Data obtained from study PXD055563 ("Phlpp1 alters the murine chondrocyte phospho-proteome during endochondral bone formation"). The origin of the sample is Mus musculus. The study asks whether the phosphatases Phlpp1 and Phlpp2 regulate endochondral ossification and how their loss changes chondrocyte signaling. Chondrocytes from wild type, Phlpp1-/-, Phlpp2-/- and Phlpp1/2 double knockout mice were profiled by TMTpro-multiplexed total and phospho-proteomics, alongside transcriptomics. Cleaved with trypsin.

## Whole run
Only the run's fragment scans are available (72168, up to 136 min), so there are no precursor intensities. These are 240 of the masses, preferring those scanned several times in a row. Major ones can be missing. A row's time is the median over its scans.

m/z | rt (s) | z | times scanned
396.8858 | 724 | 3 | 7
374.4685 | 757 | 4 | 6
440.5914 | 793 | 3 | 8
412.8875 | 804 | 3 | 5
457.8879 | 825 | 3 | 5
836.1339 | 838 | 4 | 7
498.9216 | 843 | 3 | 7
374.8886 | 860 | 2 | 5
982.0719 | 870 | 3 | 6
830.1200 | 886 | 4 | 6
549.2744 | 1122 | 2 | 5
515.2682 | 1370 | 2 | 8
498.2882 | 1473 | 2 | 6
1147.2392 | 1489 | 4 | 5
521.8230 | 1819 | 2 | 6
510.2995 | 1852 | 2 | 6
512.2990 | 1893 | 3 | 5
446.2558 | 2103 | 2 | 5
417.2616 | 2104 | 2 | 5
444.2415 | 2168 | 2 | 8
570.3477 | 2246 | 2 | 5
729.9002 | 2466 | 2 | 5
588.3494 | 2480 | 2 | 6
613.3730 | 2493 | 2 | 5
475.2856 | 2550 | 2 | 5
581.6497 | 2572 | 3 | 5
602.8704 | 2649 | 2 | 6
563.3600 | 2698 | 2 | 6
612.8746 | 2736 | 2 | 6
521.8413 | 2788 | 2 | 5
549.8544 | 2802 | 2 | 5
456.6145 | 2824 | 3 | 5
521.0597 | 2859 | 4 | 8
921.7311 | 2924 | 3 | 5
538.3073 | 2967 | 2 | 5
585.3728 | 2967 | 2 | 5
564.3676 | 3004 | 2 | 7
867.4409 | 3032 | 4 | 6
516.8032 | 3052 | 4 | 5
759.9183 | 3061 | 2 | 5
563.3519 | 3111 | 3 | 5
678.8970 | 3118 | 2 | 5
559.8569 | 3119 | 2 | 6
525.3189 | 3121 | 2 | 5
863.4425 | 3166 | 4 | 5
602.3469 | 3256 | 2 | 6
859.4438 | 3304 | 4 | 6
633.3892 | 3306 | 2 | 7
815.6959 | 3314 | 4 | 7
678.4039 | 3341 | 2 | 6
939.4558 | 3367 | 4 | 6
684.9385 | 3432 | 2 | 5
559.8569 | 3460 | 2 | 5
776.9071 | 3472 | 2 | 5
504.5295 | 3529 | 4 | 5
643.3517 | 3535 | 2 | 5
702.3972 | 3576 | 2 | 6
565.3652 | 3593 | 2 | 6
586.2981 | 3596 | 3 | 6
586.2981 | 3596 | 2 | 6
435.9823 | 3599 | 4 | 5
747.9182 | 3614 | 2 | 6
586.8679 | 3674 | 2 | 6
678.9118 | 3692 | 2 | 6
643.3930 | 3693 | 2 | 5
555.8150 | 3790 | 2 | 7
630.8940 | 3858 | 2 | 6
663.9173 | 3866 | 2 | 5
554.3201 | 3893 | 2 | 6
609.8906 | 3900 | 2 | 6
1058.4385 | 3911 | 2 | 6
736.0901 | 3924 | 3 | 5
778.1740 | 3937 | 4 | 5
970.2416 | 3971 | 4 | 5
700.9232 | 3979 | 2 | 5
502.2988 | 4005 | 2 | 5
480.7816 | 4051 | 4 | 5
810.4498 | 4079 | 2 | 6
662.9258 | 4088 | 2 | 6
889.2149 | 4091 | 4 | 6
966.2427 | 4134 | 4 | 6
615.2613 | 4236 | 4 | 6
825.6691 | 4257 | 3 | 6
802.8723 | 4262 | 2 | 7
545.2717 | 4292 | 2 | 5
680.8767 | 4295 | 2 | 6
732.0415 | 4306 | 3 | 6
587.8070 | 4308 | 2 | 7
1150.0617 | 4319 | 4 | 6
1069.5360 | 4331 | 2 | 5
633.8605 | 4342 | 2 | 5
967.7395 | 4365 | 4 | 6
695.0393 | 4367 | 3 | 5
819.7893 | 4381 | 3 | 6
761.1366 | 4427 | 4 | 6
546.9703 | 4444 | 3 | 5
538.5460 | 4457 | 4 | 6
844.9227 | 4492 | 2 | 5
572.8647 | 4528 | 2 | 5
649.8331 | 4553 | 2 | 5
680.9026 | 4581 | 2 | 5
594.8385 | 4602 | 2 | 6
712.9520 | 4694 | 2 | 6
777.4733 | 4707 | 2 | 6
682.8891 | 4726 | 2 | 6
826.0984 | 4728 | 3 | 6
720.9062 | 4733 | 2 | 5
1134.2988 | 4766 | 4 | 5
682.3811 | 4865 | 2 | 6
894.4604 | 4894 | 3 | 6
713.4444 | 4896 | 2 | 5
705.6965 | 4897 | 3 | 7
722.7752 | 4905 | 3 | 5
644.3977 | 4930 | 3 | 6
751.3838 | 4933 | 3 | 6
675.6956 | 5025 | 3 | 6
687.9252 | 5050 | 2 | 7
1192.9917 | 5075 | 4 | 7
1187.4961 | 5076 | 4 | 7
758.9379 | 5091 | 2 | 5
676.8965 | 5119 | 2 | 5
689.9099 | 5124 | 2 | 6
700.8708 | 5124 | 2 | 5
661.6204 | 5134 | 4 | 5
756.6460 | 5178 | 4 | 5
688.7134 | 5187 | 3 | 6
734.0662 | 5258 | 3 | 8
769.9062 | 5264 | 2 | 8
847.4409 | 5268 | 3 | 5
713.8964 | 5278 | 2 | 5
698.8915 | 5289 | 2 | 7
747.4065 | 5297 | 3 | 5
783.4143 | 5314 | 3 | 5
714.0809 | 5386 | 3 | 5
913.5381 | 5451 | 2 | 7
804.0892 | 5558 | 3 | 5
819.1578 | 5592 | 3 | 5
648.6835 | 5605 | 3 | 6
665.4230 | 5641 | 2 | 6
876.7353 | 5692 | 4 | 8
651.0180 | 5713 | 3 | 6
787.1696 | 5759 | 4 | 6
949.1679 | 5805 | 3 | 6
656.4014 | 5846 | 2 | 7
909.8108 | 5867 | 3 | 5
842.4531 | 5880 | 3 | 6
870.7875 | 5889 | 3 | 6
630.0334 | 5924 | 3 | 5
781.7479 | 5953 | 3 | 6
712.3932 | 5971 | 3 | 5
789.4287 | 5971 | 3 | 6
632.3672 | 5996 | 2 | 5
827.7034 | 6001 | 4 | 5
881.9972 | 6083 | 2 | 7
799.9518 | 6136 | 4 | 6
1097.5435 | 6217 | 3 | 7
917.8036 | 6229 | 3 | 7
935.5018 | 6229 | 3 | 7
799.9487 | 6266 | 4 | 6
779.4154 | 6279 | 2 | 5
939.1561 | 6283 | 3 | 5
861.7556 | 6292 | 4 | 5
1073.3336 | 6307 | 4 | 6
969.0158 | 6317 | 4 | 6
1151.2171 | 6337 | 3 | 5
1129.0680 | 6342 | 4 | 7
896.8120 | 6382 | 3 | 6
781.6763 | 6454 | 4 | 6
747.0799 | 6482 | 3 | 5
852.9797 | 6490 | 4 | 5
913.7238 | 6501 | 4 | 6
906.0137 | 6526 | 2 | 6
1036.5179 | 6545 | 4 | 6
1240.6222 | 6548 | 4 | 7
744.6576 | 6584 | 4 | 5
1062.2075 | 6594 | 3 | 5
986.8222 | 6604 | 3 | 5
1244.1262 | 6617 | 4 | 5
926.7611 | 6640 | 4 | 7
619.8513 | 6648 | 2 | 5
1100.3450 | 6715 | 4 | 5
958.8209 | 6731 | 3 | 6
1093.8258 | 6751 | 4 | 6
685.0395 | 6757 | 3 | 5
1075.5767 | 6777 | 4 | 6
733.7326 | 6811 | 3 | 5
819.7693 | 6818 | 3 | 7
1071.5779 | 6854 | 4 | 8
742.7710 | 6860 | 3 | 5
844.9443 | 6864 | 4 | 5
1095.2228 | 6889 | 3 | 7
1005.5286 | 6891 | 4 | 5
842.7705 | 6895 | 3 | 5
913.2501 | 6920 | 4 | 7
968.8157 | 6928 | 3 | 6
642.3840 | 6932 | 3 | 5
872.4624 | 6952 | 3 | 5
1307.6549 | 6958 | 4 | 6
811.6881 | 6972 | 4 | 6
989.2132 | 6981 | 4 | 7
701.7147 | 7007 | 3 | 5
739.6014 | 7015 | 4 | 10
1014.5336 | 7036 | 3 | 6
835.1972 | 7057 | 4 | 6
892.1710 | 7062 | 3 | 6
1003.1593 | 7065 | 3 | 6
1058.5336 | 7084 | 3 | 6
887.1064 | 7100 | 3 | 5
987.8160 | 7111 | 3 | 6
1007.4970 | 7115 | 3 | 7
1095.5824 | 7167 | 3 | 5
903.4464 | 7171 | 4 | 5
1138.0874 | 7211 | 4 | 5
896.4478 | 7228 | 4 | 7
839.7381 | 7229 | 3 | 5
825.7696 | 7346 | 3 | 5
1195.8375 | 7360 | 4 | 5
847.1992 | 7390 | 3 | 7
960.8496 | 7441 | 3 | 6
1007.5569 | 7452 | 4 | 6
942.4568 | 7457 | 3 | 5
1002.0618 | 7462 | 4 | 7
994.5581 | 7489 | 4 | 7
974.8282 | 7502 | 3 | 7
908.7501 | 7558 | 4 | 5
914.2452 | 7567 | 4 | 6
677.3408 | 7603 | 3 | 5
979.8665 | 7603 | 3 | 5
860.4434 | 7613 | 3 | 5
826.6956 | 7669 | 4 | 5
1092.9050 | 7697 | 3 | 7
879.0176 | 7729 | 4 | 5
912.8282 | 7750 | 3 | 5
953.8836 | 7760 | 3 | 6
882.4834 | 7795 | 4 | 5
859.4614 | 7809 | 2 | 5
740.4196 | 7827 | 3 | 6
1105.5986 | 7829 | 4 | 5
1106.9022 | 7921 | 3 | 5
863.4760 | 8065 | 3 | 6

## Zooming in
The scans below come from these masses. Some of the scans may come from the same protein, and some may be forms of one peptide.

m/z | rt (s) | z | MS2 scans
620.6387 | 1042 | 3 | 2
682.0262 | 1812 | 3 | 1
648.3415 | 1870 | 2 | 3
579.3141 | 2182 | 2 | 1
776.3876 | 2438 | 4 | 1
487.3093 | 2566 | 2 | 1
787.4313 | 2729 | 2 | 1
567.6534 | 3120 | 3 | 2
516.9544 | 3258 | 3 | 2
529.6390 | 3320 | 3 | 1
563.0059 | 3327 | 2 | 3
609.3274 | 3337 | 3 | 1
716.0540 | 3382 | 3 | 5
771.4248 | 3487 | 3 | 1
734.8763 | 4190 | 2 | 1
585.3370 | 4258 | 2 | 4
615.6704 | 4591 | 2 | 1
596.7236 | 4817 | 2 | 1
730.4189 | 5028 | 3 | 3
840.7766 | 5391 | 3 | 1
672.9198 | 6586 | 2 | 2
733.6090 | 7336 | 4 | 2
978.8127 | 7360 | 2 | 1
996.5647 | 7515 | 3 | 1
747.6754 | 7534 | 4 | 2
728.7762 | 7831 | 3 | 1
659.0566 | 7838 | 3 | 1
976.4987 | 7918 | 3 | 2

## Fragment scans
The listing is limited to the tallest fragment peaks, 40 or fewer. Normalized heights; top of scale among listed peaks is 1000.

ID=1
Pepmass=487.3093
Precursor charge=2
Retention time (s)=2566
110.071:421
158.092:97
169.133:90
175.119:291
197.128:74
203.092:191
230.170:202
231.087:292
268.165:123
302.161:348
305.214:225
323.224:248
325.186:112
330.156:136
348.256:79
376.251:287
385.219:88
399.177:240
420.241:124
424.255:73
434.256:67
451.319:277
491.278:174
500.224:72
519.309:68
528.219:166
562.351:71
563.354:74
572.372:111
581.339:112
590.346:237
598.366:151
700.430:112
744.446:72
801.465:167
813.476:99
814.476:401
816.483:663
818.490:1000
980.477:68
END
Sequence: [+304.2071]-APVAGVR
Conf.: fairly confident
Next best: none
Explained peaks: 175.119 = y_1; 598.366 = y_6; 376.251 = b_1; 572.372 = b_3; 700.430 = b_5; 158.092 = y_1-NH3; 385.219 = y_4-NH3; 581.339 = y_6-NH3; 348.256 = a_1; 305.214 = intact tag

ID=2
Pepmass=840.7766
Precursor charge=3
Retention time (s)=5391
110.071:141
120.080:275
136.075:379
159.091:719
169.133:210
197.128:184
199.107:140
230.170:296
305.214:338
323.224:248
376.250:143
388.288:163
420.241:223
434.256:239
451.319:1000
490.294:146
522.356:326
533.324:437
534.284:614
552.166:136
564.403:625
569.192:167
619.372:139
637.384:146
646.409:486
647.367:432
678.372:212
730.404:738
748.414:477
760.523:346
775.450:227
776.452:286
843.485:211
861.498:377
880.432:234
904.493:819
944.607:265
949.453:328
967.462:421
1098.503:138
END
Sequence: [+304.2071]-ANSTSDSMFTETPSPVLK[+304.2071]
Conf.: confident
Next best: none
Explained peaks: 451.319 = y_1; 564.403 = y_2; 760.523 = y_4; 944.607 = y_6; 376.250 = b_1; 490.294 = b_2; 678.372 = b_4; 880.432 = b_6; 967.462 = b_7; 1098.503 = b_8; 949.453 = b_7-H2O; 120.080 = Imm-F; 305.214 = intact tag

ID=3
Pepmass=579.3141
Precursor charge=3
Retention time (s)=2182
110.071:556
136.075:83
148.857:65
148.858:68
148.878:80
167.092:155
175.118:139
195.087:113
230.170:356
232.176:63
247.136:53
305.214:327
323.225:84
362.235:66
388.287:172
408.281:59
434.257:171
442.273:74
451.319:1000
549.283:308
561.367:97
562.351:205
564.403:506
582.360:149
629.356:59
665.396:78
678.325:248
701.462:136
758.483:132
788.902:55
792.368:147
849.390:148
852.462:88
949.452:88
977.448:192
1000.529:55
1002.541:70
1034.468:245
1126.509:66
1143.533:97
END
Sequence: [+304.2071]-EDENGQGHLK[+304.2071] at M+1
Conf.: confident
Next best: none
Explained peaks: 451.319 = y_1; 564.403 = y_2; 701.462 = y_3; 758.483 = y_4; 434.257 = b_1; 549.283 = b_2; 678.325 = b_3; 792.368 = b_4; 849.390 = b_5; 977.448 = b_6; 1034.468 = b_7; 949.452 = a_6; 167.092 = internal GH-CO; 195.087 = internal GH; 110.071 = Imm-H; 305.214 = intact tag

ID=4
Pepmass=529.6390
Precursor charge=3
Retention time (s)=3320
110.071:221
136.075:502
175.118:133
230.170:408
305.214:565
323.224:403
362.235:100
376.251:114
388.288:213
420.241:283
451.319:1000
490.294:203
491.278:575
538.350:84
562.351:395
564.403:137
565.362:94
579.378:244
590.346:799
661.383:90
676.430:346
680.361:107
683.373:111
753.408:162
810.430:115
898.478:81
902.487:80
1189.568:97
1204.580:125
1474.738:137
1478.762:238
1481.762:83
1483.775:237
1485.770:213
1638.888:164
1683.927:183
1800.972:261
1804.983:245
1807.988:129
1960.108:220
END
Sequence: [+304.2071]-DAVYGTPQK[+304.2071]
Conf.: confident
Next best: none
Explained peaks: 451.319 = y_1; 579.378 = y_2; 676.430 = y_3; 420.241 = b_1; 491.278 = b_2; 590.346 = b_3; 753.408 = b_4; 810.430 = b_5; 562.351 = a_3; 136.075 = Imm-Y; 305.214 = intact tag

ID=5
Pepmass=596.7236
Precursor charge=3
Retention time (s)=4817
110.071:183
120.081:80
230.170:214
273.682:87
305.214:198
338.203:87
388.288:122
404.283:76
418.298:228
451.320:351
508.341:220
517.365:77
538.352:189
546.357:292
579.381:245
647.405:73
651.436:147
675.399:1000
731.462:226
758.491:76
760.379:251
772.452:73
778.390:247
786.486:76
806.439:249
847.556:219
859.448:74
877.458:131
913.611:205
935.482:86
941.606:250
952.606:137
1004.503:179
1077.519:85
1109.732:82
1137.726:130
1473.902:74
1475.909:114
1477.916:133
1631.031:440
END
Sequence: [+304.2071]-K[+304.2071]GFPVLSK[+304.2071]
Conf.: confident
Next best: none
Explained peaks: 451.320 = y_1; 538.352 = y_2; 651.436 = y_3; 847.556 = y_5; 941.606 = b_3; 1137.726 = b_5; 913.611 = a_3; 1109.732 = a_5; 120.081 = Imm-F; 305.214 = intact tag

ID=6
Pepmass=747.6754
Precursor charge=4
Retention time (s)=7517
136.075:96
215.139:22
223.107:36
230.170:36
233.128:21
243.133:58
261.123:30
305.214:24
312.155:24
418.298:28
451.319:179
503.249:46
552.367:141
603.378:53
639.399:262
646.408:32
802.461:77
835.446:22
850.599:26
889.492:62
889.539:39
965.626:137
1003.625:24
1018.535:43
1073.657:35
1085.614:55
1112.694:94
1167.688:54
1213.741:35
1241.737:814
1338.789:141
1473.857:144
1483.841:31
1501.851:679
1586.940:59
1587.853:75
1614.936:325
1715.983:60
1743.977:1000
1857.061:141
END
Sequence: [+304.2071]-LK[+304.2071]DFEPYLEILESYSTK[+304.2071]
Conf.: confident
Next best: none
Explained peaks: 451.319 = y_1; 552.367 = y_2; 639.399 = y_3; 802.461 = y_4; 889.492 = y_5; 1018.535 = y_6; 418.298 = b_1; 850.599 = b_2; 965.626 = b_3; 1112.694 = b_4; 1241.737 = b_5; 1338.789 = b_6; 1501.851 = b_7; 1614.936 = b_8; 1743.977 = b_9; 1857.061 = b_10; 1483.841 = b_7-H2O; 1213.741 = a_5; 1473.857 = a_7; 1586.940 = a_8; 1715.983 = a_9; 215.139 = internal LE-CO; 233.128 = internal PY-CO; 243.133 = internal LE; 261.123 = internal PY; 503.249 = internal EPYL; 136.075 = Imm-Y; 305.214 = intact tag

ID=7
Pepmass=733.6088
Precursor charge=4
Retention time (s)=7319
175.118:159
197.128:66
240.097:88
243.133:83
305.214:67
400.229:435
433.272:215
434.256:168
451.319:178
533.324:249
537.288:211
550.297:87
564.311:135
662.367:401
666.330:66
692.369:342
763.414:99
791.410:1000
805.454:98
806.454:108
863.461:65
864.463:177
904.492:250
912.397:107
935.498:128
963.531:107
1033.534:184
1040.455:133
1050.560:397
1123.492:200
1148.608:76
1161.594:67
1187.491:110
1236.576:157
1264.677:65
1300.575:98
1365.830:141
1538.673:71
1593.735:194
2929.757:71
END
Sequence: [+304.2071]-EVEELEQLTQQLM[+15.9949]QDMEHPQR
Conf.: confident
Next best: none
Explained peaks: 175.118 = y_1; 400.229 = y_3; 537.288 = y_4; 666.330 = y_5; 912.397 = y_7; 1040.455 = y_8; 1187.491 = y_9; 1300.575 = y_10; 434.256 = b_1; 533.324 = b_2; 662.367 = b_3; 791.410 = b_4; 904.492 = b_5; 1033.534 = b_6; 1161.594 = b_7; 1123.492 = y_9-CH4SO; 1236.576 = y_10-CH4SO; 1538.673 = y_12-H2O; 1593.735 = y_13-CH4SO; 763.414 = a_4; 243.133 = internal EL; 305.214 = intact tag
Likely also present: [+304.2071]-QMQLENVSVALEFLDR/3 at m/z 732.73, with 550.297 = y_4; 564.311 = b_2; 692.369 = b_3; 805.454 = b_4; 863.461 = y_7

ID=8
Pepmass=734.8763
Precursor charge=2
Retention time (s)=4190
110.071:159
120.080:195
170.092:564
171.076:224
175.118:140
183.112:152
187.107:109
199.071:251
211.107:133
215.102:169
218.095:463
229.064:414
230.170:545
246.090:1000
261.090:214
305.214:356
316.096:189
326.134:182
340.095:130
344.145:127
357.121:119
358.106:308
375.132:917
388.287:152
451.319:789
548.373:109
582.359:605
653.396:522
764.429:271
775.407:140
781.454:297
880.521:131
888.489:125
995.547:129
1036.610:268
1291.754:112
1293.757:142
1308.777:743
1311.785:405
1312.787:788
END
Sequence: NMEVDVQAMK[+304.2071]
Conf.: confident
Next best: none
Explained peaks: 451.319 = y_1; 582.359 = y_2; 653.396 = y_3; 781.454 = y_4; 880.521 = y_5; 995.547 = y_6; 246.090 = b_2; 375.132 = b_3; 764.429 = y_4-NH3; 229.064 = b_2-NH3; 357.121 = b_3-H2O; 358.106 = b_3-NH3; 218.095 = a_2; 187.107 = internal VD-CO; 215.102 = internal VD; 261.090 = internal ME; 326.134 = internal EVD-H2O; 344.145 = internal EVD; 305.214 = intact tag

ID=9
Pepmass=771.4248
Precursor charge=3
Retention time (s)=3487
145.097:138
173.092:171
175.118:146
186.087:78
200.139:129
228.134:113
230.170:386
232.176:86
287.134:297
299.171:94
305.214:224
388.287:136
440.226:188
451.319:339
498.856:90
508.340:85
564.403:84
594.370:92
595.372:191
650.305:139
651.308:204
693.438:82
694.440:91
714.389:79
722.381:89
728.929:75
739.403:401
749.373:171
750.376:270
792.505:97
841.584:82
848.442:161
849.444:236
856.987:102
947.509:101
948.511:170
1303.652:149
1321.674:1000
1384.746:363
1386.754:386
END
Sequence: TANLAEANASEEDK[+304.2071]IK[+304.2071]
Conf.: fairly confident
Next best: none
Explained peaks: 451.319 = y_1; 564.403 = y_2; 498.856 = y_3^2; 728.929 = y_7^2; 856.987 = y_10^2; 173.092 = b_2; 287.134 = b_3; 948.511 = y_12-NH3^2; 145.097 = a_2; 305.214 = intact tag

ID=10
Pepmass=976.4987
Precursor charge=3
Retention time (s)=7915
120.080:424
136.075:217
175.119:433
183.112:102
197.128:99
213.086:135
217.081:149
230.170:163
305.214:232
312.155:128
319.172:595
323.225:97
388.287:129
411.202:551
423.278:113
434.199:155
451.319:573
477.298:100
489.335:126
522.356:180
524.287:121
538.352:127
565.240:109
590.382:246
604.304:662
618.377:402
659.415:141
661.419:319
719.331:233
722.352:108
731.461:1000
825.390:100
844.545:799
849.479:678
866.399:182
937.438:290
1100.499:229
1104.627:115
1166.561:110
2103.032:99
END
Sequence: [+304.2071]-AIELLMETAEVEQNGGLFIMN[+0.9840]GSR
Conf.: fairly confident
Next best: none
Explained peaks: 175.119 = y_1; 319.172 = y_3; 434.199 = y_4; 565.240 = y_5; 825.390 = y_7; 1166.561 = y_11; 489.335 = b_2; 618.377 = b_3; 731.461 = b_4; 844.545 = b_5; 1104.627 = b_7; 590.382 = a_3; 120.080 = Imm-F; 305.214 = intact tag

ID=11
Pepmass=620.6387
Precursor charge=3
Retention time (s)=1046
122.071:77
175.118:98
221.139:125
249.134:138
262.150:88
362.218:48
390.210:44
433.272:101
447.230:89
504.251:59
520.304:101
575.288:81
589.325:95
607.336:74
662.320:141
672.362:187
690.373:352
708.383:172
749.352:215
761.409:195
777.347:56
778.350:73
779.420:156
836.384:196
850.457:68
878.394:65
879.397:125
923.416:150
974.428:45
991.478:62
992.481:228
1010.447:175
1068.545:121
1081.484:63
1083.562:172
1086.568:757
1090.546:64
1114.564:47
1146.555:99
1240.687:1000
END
Sequence: [+304.2071]-QSSTAASSSSSANSGAR
Conf.: confident
Next best: none
Explained peaks: 175.118 = y_1; 390.210 = y_4; 504.251 = y_5; 575.288 = y_6; 662.320 = y_7; 749.352 = y_8; 836.384 = y_9; 923.416 = y_10; 1010.447 = y_11; 1081.484 = y_12; 433.272 = b_1; 520.304 = b_2; 607.336 = b_3; 708.383 = b_4; 779.420 = b_5; 850.457 = b_6; 589.325 = b_3-H2O; 690.373 = b_4-H2O; 761.409 = b_5-H2O

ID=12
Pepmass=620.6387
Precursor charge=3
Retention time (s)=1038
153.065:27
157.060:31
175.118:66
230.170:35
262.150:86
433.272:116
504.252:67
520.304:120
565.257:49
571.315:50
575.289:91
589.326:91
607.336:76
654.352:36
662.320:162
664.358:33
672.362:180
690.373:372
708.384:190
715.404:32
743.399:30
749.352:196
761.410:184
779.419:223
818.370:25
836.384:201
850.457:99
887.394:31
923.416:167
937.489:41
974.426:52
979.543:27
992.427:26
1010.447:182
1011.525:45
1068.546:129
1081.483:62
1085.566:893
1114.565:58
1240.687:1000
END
The same precursor as scan 11 and at about the same time. The peaks in common include scan 11's y_5, y_6, y_7, y_8, y_9, y_10, y_11 and y_12.
Sequence: [+304.2071]-QSSTAASSSSSANSGAR
Conf.: confident
Next best: none
Explained peaks: 175.118 = y_1; 504.252 = y_5; 575.289 = y_6; 662.320 = y_7; 749.352 = y_8; 836.384 = y_9; 923.416 = y_10; 1010.447 = y_11; 1081.483 = y_12; 433.272 = b_1; 520.304 = b_2; 607.336 = b_3; 708.384 = b_4; 779.419 = b_5; 850.457 = b_6; 937.489 = b_7; 818.370 = y_9-H2O; 589.326 = b_3-H2O; 690.373 = b_4-H2O; 761.410 = b_5-H2O

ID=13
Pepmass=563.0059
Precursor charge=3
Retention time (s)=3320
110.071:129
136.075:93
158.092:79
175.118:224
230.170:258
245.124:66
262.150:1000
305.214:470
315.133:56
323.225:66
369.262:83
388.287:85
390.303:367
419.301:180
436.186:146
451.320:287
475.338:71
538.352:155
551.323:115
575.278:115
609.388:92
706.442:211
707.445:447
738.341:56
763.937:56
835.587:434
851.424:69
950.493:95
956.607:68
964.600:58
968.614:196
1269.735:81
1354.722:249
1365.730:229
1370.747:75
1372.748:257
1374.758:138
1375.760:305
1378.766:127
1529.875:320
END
Sequence: [+304.2071]-K[+304.2071]VIYPTDSR
Conf.: confident
Next best: none
Explained peaks: 175.118 = y_1; 262.150 = y_2; 575.278 = y_5; 738.341 = y_6; 851.424 = y_7; 950.493 = y_8; 369.262 = b_1^2; 475.338 = b_3^2; 158.092 = y_1-NH3; 245.124 = y_2-NH3; 136.075 = Imm-Y; 305.214 = intact tag

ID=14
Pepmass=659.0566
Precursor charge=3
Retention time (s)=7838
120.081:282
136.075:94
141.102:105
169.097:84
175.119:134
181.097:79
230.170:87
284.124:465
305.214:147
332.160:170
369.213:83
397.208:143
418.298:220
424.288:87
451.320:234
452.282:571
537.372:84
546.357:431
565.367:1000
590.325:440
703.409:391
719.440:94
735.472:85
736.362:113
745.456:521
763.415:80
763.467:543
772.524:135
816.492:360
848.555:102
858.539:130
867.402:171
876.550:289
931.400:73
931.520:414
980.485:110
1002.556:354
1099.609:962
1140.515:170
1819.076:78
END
Sequence: [+304.2071]-FLPTLPADLLSQLSR
Conf.: confident
Next best: none
Explained peaks: 175.119 = y_1; 590.325 = y_5; 703.409 = y_6; 816.492 = y_7; 931.520 = y_8; 1002.556 = y_9; 1099.609 = y_10; 452.282 = b_1; 565.367 = b_2; 763.467 = b_4; 876.550 = b_5; 745.456 = b_4-H2O; 858.539 = b_5-H2O; 424.288 = a_1; 537.372 = a_2; 735.472 = a_4; 848.555 = a_5; 141.102 = internal PA-CO; 169.097 = internal PA; 284.124 = internal PAD; 397.208 = internal LPAD; 120.081 = Imm-F; 305.214 = intact tag

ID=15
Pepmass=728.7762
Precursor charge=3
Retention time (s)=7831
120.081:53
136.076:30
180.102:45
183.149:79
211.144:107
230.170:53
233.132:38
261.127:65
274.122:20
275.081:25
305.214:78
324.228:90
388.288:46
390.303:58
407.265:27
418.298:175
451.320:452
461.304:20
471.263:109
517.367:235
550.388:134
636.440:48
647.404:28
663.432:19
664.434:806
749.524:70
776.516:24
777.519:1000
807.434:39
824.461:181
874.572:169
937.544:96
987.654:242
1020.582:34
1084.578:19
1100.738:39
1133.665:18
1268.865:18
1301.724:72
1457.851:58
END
Sequence: [+304.2071]-IVFIPLLM[+15.9949]LC[+57.0215]NVK[+304.2071]
Conf.: confident
Next best: none
Explained peaks: 451.320 = y_1; 550.388 = y_2; 824.461 = y_4; 937.544 = y_5; 1084.578 = y_6; 418.298 = b_1; 517.367 = b_2; 664.434 = b_3; 777.519 = b_4; 874.572 = b_5; 987.654 = b_6; 1100.738 = b_7; 647.404 = y_3-NH3; 807.434 = y_4-NH3; 1020.582 = y_6-CH4SO; 1133.665 = y_7-CH4SO; 390.303 = a_1; 636.440 = a_3; 749.524 = a_4; 183.149 = internal IP-CO; 211.144 = internal IP; 233.132 = internal LM[+15.9949]-CO; 261.127 = internal LM[+15.9949]; 274.122 = internal LC[+57.0215]; 275.081 = internal C[+57.0215]N; 324.228 = internal IPL; 471.263 = internal PLLM[+15.9949]; 120.081 = Imm-F; 305.214 = intact tag

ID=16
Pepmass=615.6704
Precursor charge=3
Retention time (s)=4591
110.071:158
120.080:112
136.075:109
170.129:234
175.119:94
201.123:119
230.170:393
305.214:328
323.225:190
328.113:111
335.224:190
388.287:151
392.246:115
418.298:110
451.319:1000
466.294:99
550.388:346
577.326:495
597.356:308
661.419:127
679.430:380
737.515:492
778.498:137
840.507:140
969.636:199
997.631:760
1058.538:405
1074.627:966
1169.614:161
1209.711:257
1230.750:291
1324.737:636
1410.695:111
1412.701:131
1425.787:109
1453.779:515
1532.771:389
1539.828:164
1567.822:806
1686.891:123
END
Sequence: [+304.2071]-SGQPLPQSIQQAMR
Conf.: fairly confident
Next best: none
Explained peaks: 175.119 = y_1; 1058.538 = y_9; 392.246 = b_1; 577.326 = b_3; 305.214 = intact tag

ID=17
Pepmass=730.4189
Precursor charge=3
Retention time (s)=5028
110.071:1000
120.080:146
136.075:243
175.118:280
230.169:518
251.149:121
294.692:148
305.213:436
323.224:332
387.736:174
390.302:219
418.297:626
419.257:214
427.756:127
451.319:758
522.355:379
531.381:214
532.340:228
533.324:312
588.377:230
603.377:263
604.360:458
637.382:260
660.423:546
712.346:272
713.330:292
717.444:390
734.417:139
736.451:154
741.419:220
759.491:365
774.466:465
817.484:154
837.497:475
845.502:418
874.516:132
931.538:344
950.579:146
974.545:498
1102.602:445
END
Sequence: [+304.2071]-LDALGAEQHLTVDAK[+304.2071]
Conf.: confident
Next best: none
Explained peaks: 451.319 = y_1; 522.355 = y_2; 637.382 = y_3; 736.451 = y_4; 837.497 = y_5; 419.257 = y_5^2; 950.579 = y_6; 418.297 = b_1; 533.324 = b_2; 604.360 = b_3; 717.444 = b_4; 774.466 = b_5; 845.502 = b_6; 974.545 = b_7; 1102.602 = b_8; 390.302 = a_1; 251.149 = internal HL; 110.071 = Imm-H; 305.213 = intact tag

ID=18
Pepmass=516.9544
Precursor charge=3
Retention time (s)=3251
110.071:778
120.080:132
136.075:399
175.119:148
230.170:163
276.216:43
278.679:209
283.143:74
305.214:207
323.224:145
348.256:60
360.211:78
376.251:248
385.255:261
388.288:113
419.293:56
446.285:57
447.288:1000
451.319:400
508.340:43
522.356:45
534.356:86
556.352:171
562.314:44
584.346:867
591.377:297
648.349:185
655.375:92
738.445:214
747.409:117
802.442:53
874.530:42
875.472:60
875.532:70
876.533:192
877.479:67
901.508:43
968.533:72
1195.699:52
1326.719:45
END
Sequence: [+304.2071]-AAHYFGM[+15.9949]K[+304.2071]
Conf.: confident
Next best: none
Explained peaks: 451.319 = y_1; 655.375 = y_3; 802.442 = y_4; 376.251 = b_1; 447.288 = b_2; 584.346 = b_3; 747.409 = b_4; 534.356 = y_2-CH4SO; 591.377 = y_3-CH4SO; 738.445 = y_4-CH4SO; 901.508 = y_5-CH4SO; 348.256 = a_1; 419.293 = a_2; 556.352 = a_3; 110.071 = Imm-H; 120.080 = Imm-F; 136.075 = Imm-Y; 305.214 = intact tag

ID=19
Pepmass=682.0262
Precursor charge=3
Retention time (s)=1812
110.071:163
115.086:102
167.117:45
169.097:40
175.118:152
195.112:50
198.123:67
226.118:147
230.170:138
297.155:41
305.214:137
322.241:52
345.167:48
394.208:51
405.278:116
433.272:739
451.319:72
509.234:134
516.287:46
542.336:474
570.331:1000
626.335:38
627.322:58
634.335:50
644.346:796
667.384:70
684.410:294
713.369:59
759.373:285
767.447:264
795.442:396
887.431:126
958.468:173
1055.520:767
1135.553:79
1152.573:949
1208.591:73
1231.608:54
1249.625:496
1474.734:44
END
Sequence: [+304.2071]-QHPQPPPAQN[+0.9840]QNQVR
Conf.: confident
Next best: none
Explained peaks: 175.118 = y_1; 516.287 = y_4; 644.346 = y_5; 759.373 = y_6; 887.431 = y_7; 958.468 = y_8; 1055.520 = y_9; 1152.573 = y_10; 1249.625 = y_11; 1474.734 = y_13; 433.272 = b_1; 570.331 = b_2; 667.384 = b_3; 795.442 = b_4; 627.322 = y_5-NH3; 1135.553 = y_10-NH3; 405.278 = a_1; 542.336 = a_2; 767.447 = a_4; 167.117 = internal PP-CO; 169.097 = internal PA; 195.112 = internal PP; 198.123 = internal PQ-CO; 226.118 = internal PQ; 297.155 = internal PAQ; 394.208 = internal PPAQ; 509.234 = internal PPAQN[+0.9840]; 110.071 = Imm-H; 305.214 = intact tag

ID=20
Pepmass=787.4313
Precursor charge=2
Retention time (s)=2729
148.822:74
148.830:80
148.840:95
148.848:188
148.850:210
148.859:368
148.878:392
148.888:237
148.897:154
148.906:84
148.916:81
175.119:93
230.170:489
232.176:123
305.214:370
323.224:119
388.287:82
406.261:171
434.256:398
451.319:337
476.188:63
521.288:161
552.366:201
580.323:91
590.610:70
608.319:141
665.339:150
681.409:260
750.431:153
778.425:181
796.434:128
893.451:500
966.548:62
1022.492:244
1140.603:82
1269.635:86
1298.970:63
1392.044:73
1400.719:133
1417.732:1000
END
Sequence: [+304.2071]-ESSGIDETK[+304.2071]
Conf.: confident
Next best: none
Explained peaks: 451.319 = y_1; 552.366 = y_2; 681.409 = y_3; 796.434 = y_4; 966.548 = y_6; 1140.603 = y_8; 434.256 = b_1; 521.288 = b_2; 608.319 = b_3; 665.339 = b_4; 778.425 = b_5; 893.451 = b_6; 1022.492 = b_7; 406.261 = a_1; 580.323 = a_3; 750.431 = a_5; 305.214 = intact tag

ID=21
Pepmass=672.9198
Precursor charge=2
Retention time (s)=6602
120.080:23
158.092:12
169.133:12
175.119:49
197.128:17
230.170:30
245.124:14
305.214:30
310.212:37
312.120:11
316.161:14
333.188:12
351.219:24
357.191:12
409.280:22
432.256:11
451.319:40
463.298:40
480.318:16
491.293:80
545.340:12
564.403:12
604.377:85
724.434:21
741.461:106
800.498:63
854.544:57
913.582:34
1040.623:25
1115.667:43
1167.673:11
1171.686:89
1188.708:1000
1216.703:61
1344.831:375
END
Sequence: [+304.2071]-WLPVLVASR
Conf.: confident
Next best: none
Explained peaks: 175.119 = y_1; 333.188 = y_3; 432.256 = y_4; 545.340 = y_5; 741.461 = y_7; 854.544 = y_8; 491.293 = b_1; 604.377 = b_2; 800.498 = b_4; 913.582 = b_5; 158.092 = y_1-NH3; 245.124 = y_2-NH3; 316.161 = y_3-NH3; 724.434 = y_7-NH3; 463.298 = a_1; 1344.831 = precursor; 310.212 = internal LPV; 409.280 = internal PVLV; 480.318 = internal PVLVA; 305.214 = intact tag

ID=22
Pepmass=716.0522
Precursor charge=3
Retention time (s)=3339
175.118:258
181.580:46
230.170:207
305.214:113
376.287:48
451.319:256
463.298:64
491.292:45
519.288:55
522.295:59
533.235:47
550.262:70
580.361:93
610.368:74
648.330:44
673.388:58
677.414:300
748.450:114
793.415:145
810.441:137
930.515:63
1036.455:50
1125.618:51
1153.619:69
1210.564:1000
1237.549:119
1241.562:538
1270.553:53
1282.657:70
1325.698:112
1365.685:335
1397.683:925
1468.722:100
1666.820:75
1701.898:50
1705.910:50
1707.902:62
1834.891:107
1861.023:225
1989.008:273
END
Sequence: [+304.2071]-GRYEITEEDAPEK[+304.2071] at M+1
Conf.: confident
Next best: none
Explained peaks: 451.319 = y_1; 580.361 = y_2; 677.414 = y_3; 748.450 = y_4; 810.441 = b_4; 1153.619 = b_7; 1282.657 = b_8; 1397.683 = b_9; 1468.722 = b_10; 793.415 = b_4-NH3; 1125.618 = a_7; 305.214 = intact tag

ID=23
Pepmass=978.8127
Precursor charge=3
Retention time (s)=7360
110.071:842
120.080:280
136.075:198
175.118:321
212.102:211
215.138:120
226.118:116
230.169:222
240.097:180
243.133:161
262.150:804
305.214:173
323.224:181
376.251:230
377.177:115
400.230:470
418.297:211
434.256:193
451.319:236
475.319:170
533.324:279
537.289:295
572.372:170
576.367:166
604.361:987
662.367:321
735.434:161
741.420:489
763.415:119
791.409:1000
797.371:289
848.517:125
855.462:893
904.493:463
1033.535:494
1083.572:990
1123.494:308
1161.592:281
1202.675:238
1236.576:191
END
Sequence: [+304.2071]-EVEELEQLTQQLM[+15.9949]QDMEHPQR at M+3
Conf.: confident
Next best: none
Explained peaks: 175.118 = y_1; 400.230 = y_3; 537.289 = y_4; 797.371 = y_6; 434.256 = b_1; 533.324 = b_2; 662.367 = b_3; 791.409 = b_4; 904.493 = b_5; 1033.535 = b_6; 1161.592 = b_7; 1123.494 = y_9-CH4SO; 1236.576 = y_10-CH4SO; 763.415 = a_4; 110.071 = Imm-H; 305.214 = intact tag

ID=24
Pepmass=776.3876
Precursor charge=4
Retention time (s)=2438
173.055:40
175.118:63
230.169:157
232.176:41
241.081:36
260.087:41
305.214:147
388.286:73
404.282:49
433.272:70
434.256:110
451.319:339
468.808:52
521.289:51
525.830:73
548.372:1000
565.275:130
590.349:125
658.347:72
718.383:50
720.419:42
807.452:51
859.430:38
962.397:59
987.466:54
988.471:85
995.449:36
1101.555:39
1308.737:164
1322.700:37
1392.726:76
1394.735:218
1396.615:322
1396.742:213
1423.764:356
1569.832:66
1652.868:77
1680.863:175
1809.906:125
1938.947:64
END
Sequence: [+304.2071]-QK[+304.2071]ANEEDEQEEGGDGASGDPK[+304.2071]
Conf.: confident
Next best: none
Explained peaks: 451.319 = y_1; 548.372 = y_2; 720.419 = y_4; 807.452 = y_5; 433.272 = b_1; 468.808 = b_3^2; 525.830 = b_4^2; 590.349 = b_5^2; 1308.737 = b_6; 1423.764 = b_7; 1680.863 = b_9; 1809.906 = b_10; 1938.947 = b_11; 1652.868 = a_9; 173.055 = internal GD; 260.087 = internal SGD; 305.214 = intact tag

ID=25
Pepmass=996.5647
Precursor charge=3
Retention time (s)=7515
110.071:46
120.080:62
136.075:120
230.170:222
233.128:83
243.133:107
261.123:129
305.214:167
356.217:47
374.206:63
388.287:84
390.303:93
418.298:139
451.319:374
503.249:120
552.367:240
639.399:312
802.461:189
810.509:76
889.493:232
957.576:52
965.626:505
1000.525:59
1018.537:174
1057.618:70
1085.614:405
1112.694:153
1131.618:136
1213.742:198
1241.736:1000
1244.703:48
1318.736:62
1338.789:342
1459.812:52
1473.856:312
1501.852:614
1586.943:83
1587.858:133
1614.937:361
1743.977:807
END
Same neutral mass as scan 6, in a different charge state and at about the same time. Recurring here: that scan's b_8, b_9, y_1, y_2, y_3, y_4, y_5 and y_6.
Sequence: [+304.2071]-LK[+304.2071]DFEPYLEILESYSTK[+304.2071]
Conf.: confident
Next best: none
Explained peaks: 451.319 = y_1; 552.367 = y_2; 639.399 = y_3; 802.461 = y_4; 889.493 = y_5; 1018.537 = y_6; 1131.618 = y_7; 1244.703 = y_8; 418.298 = b_1; 965.626 = b_3; 1112.694 = b_4; 1241.736 = b_5; 1338.789 = b_6; 1501.852 = b_7; 1614.937 = b_8; 1743.977 = b_9; 1000.525 = y_6-H2O; 390.303 = a_1; 1213.742 = a_5; 1473.856 = a_7; 1586.943 = a_8; 233.128 = internal PY-CO; 243.133 = internal LE; 261.123 = internal PY; 356.217 = internal LEI; 374.206 = internal PYL; 503.249 = internal EPYL; 120.080 = Imm-F; 136.075 = Imm-Y; 305.214 = intact tag

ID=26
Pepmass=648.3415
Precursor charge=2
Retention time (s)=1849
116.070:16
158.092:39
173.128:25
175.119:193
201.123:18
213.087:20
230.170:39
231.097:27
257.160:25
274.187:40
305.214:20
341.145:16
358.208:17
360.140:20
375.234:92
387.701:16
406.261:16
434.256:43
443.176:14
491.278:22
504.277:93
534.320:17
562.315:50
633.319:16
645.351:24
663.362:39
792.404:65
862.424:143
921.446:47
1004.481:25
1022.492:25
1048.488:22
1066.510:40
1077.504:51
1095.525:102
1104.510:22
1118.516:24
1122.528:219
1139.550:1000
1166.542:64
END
Sequence: [+304.2071]-EGATEETVR
Conf.: confident
Next best: none
Explained peaks: 175.119 = y_1; 274.187 = y_2; 375.234 = y_3; 504.277 = y_4; 633.319 = y_5; 862.424 = y_8; 434.256 = b_1; 491.278 = b_2; 562.315 = b_3; 663.362 = b_4; 792.404 = b_5; 921.446 = b_6; 1022.492 = b_7; 158.092 = y_1-NH3; 257.160 = y_2-NH3; 358.208 = y_3-NH3; 645.351 = b_4-H2O; 1004.481 = b_7-H2O; 406.261 = a_1; 534.320 = a_3; 360.140 = internal TEE; 305.214 = intact tag

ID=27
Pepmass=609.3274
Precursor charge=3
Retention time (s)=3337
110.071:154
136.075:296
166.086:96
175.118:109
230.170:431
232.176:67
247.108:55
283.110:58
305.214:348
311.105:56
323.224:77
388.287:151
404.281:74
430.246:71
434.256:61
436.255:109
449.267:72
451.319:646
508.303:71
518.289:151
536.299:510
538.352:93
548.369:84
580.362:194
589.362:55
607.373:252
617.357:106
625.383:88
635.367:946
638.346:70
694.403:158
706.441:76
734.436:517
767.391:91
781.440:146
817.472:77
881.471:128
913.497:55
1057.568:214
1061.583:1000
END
Sequence: [+304.2071]-GSSVVM[+15.9949]YSNEK[+304.2071] at M+1
Conf.: confident
Next best: none
Explained peaks: 451.319 = y_1; 580.362 = y_2; 694.403 = y_3; 781.440 = y_4; 449.267 = b_2; 536.299 = b_3; 635.367 = b_4; 734.436 = b_5; 881.471 = b_6; 518.289 = b_3-H2O; 617.357 = b_4-H2O; 817.472 = b_6-CH4SO; 508.303 = a_3; 607.373 = a_4; 706.441 = a_5; 247.108 = internal VM[+15.9949]; 283.110 = internal M[+15.9949]Y-CO; 311.105 = internal M[+15.9949]Y; 136.075 = Imm-Y; 305.214 = intact tag

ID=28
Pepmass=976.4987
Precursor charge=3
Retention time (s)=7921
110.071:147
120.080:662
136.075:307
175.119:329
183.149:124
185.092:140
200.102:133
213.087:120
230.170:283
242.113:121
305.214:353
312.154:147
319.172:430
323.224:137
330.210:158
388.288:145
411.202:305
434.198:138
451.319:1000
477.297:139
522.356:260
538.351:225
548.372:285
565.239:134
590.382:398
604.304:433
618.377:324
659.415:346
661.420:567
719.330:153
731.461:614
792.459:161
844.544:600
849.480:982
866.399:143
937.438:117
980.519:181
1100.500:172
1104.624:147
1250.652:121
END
The same precursor as scan 10 and at about the same time. Recurring here: scan 10's b_3, b_4, b_5, b_7, y_1, y_3, y_4 and y_5.
Sequence: [+304.2071]-AIELLMETAEVEQNGGLFIMN[+0.9840]GSR
Conf.: fairly confident
Next best: none
Explained peaks: 175.119 = y_1; 319.172 = y_3; 434.198 = y_4; 565.239 = y_5; 618.377 = b_3; 731.461 = b_4; 844.544 = b_5; 1104.624 = b_7; 590.382 = a_3; 120.080 = Imm-F; 305.214 = intact tag

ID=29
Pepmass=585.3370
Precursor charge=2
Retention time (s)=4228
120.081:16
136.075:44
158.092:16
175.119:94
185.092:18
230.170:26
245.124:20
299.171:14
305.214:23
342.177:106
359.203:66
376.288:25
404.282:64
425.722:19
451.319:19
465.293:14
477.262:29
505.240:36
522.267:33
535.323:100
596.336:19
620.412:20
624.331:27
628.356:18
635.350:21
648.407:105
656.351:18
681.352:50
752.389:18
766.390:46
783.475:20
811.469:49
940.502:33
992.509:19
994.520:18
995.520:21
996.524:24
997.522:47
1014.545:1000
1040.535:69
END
Sequence: [+304.2071]-VMLYPSR
Conf.: confident
Next best: none
Explained peaks: 175.119 = y_1; 359.203 = y_3; 522.267 = y_4; 635.350 = y_5; 766.390 = y_6; 404.282 = b_1; 535.323 = b_2; 648.407 = b_3; 811.469 = b_4; 158.092 = y_1-NH3; 245.124 = y_2-NH3; 342.177 = y_3-NH3; 505.240 = y_4-NH3; 376.288 = a_1; 620.412 = a_3; 783.475 = a_4; 136.075 = Imm-Y; 305.214 = intact tag

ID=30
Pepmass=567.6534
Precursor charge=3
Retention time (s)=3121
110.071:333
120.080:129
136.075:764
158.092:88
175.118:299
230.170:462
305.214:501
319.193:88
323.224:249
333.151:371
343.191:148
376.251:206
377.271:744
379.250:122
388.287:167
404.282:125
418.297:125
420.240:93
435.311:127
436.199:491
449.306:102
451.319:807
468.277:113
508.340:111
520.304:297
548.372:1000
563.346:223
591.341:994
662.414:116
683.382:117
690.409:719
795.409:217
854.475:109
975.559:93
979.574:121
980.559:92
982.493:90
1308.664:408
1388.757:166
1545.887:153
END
Sequence: [+304.2071]-ASGAVYNGEPK[+304.2071]
Conf.: confident
Next best: none
Explained peaks: 451.319 = y_1; 548.372 = y_2; 376.251 = b_1; 520.304 = b_3; 591.341 = b_4; 690.409 = b_5; 1308.664 = y_10-NH3; 563.346 = a_4; 662.414 = a_5; 136.075 = Imm-Y; 305.214 = intact tag

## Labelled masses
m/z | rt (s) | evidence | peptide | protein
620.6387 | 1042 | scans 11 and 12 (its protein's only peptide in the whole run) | [+304.2071]-QSSTAASSSSSANSGAR | Shisa2 (rests on one peptide)
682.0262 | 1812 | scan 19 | [+304.2071]-QHPQPPPAQN[+0.9840]QNQVR | Zyx
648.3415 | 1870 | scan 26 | [+304.2071]-EGATEETVR | Mri1
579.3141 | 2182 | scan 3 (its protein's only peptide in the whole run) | [+304.2071]-EDENGQGHLK[+304.2071] at M+1 | Phax (rests on one peptide)
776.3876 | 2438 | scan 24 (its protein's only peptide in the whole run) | [+304.2071]-QK[+304.2071]ANEEDEQEEGGDGASGDPK[+304.2071] | Pdap1 (rests on one peptide)
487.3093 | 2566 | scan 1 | [+304.2071]-APVAGVR | Dlc1
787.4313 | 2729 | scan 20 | [+304.2071]-ESSGIDETK[+304.2071] | Rbbp6
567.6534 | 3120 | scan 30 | [+304.2071]-ASGAVYNGEPK[+304.2071] | Sgpl1
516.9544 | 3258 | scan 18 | [+304.2071]-AAHYFGM[+15.9949]K[+304.2071] | Sgpl1
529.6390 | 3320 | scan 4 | [+304.2071]-DAVYGTPQK[+304.2071] | Slc44a2 (or a close relative)
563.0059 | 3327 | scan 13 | [+304.2071]-K[+304.2071]VIYPTDSR | Slc44a2 (or a close relative)
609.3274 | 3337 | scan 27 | [+304.2071]-GSSVVM[+15.9949]YSNEK[+304.2071] at M+1 | Sgpl1
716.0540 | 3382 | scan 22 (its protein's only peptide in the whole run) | [+304.2071]-GRYEITEEDAPEK[+304.2071] at M+1 | Phax (rests on one peptide)
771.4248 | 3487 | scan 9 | TANLAEANASEEDK[+304.2071]IK[+304.2071] | Rbbp6
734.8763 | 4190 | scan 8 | NMEVDVQAMK[+304.2071] | Sgpl1
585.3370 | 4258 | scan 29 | [+304.2071]-VMLYPSR | Rpl35a
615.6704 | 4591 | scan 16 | [+304.2071]-SGQPLPQSIQQAMR | Dlc1
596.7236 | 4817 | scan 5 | [+304.2071]-K[+304.2071]GFPVLSK[+304.2071] | Prmt5
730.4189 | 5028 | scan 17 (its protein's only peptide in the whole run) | [+304.2071]-LDALGAEQHLTVDAK[+304.2071] | Nudt5 (rests on one peptide)
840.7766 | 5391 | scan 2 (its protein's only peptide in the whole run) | [+304.2071]-ANSTSDSMFTETPSPVLK[+304.2071] | Cdc42ep3 (rests on one peptide)
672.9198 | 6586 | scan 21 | [+304.2071]-WLPVLVASR | Slc29a1
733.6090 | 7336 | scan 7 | [+304.2071]-EVEELEQLTQQLM[+15.9949]QDMEHPQR | Zyx
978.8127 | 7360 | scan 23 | [+304.2071]-EVEELEQLTQQLM[+15.9949]QDMEHPQR at M+3 | Zyx
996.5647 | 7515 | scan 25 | [+304.2071]-LK[+304.2071]DFEPYLEILESYSTK[+304.2071] | Sgpl1
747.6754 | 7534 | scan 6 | [+304.2071]-LK[+304.2071]DFEPYLEILESYSTK[+304.2071] | Sgpl1
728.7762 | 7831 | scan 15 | [+304.2071]-IVFIPLLM[+15.9949]LC[+57.0215]NVK[+304.2071] | Slc29a1
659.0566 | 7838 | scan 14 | [+304.2071]-FLPTLPADLLSQLSR | Tex10
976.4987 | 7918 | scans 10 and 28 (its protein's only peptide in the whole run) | [+304.2071]-AIELLMETAEVEQNGGLFIMN[+0.9840]GSR | Phax (rests on one peptide)

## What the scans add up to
- Scans 1 and 16: 2 peptides of Rho GTPase-activating protein 7 (Dlc1, Q9R0Z9). These scans cover residues 651-664 and 1018-1024 of its 1092 residues.
- Scans 3, 10, 22 and 28: 3 peptides of Phosphorylated adapter RNA export protein (Phax, Q9JJT9). These scans cover residues 180-189, 208-220 and 249-272 of its 385 residues.
- Scans 4 and 13: 2 peptides of Isoform 2 of Choline transporter-like protein 2 (Slc44a2, Q8BY89-2). These scans cover residues 7-15 and 60-68 of its 704 residues. Each could also come from a close relative.
- Scans 6, 8, 18, 25, 27 and 30: 5 peptides of Sphingosine-1-phosphate lyase 1 (Sgpl1, Q8R0X7). These scans cover residues 9-25, 145-155, 248-255, 264-273 and 360-370 of its 568 residues.
- Scans 7, 19 and 23: 2 peptides of Zyxin (Zyx, Q62523). These scans cover residues 321-335 and 347-367 of its 564 residues.
- Scans 9 and 20: 2 peptides of E3 ubiquitin-protein ligase RBBP6 (Rbbp6, P97868). These scans cover residues 117-132 and 963-971 of its 1790 residues.
- Scans 15 and 21: 2 peptides of Equilibrative nucleoside transporter 1 (Slc29a1, Q9JIM1). These scans cover residues 360-381 of its 460 residues.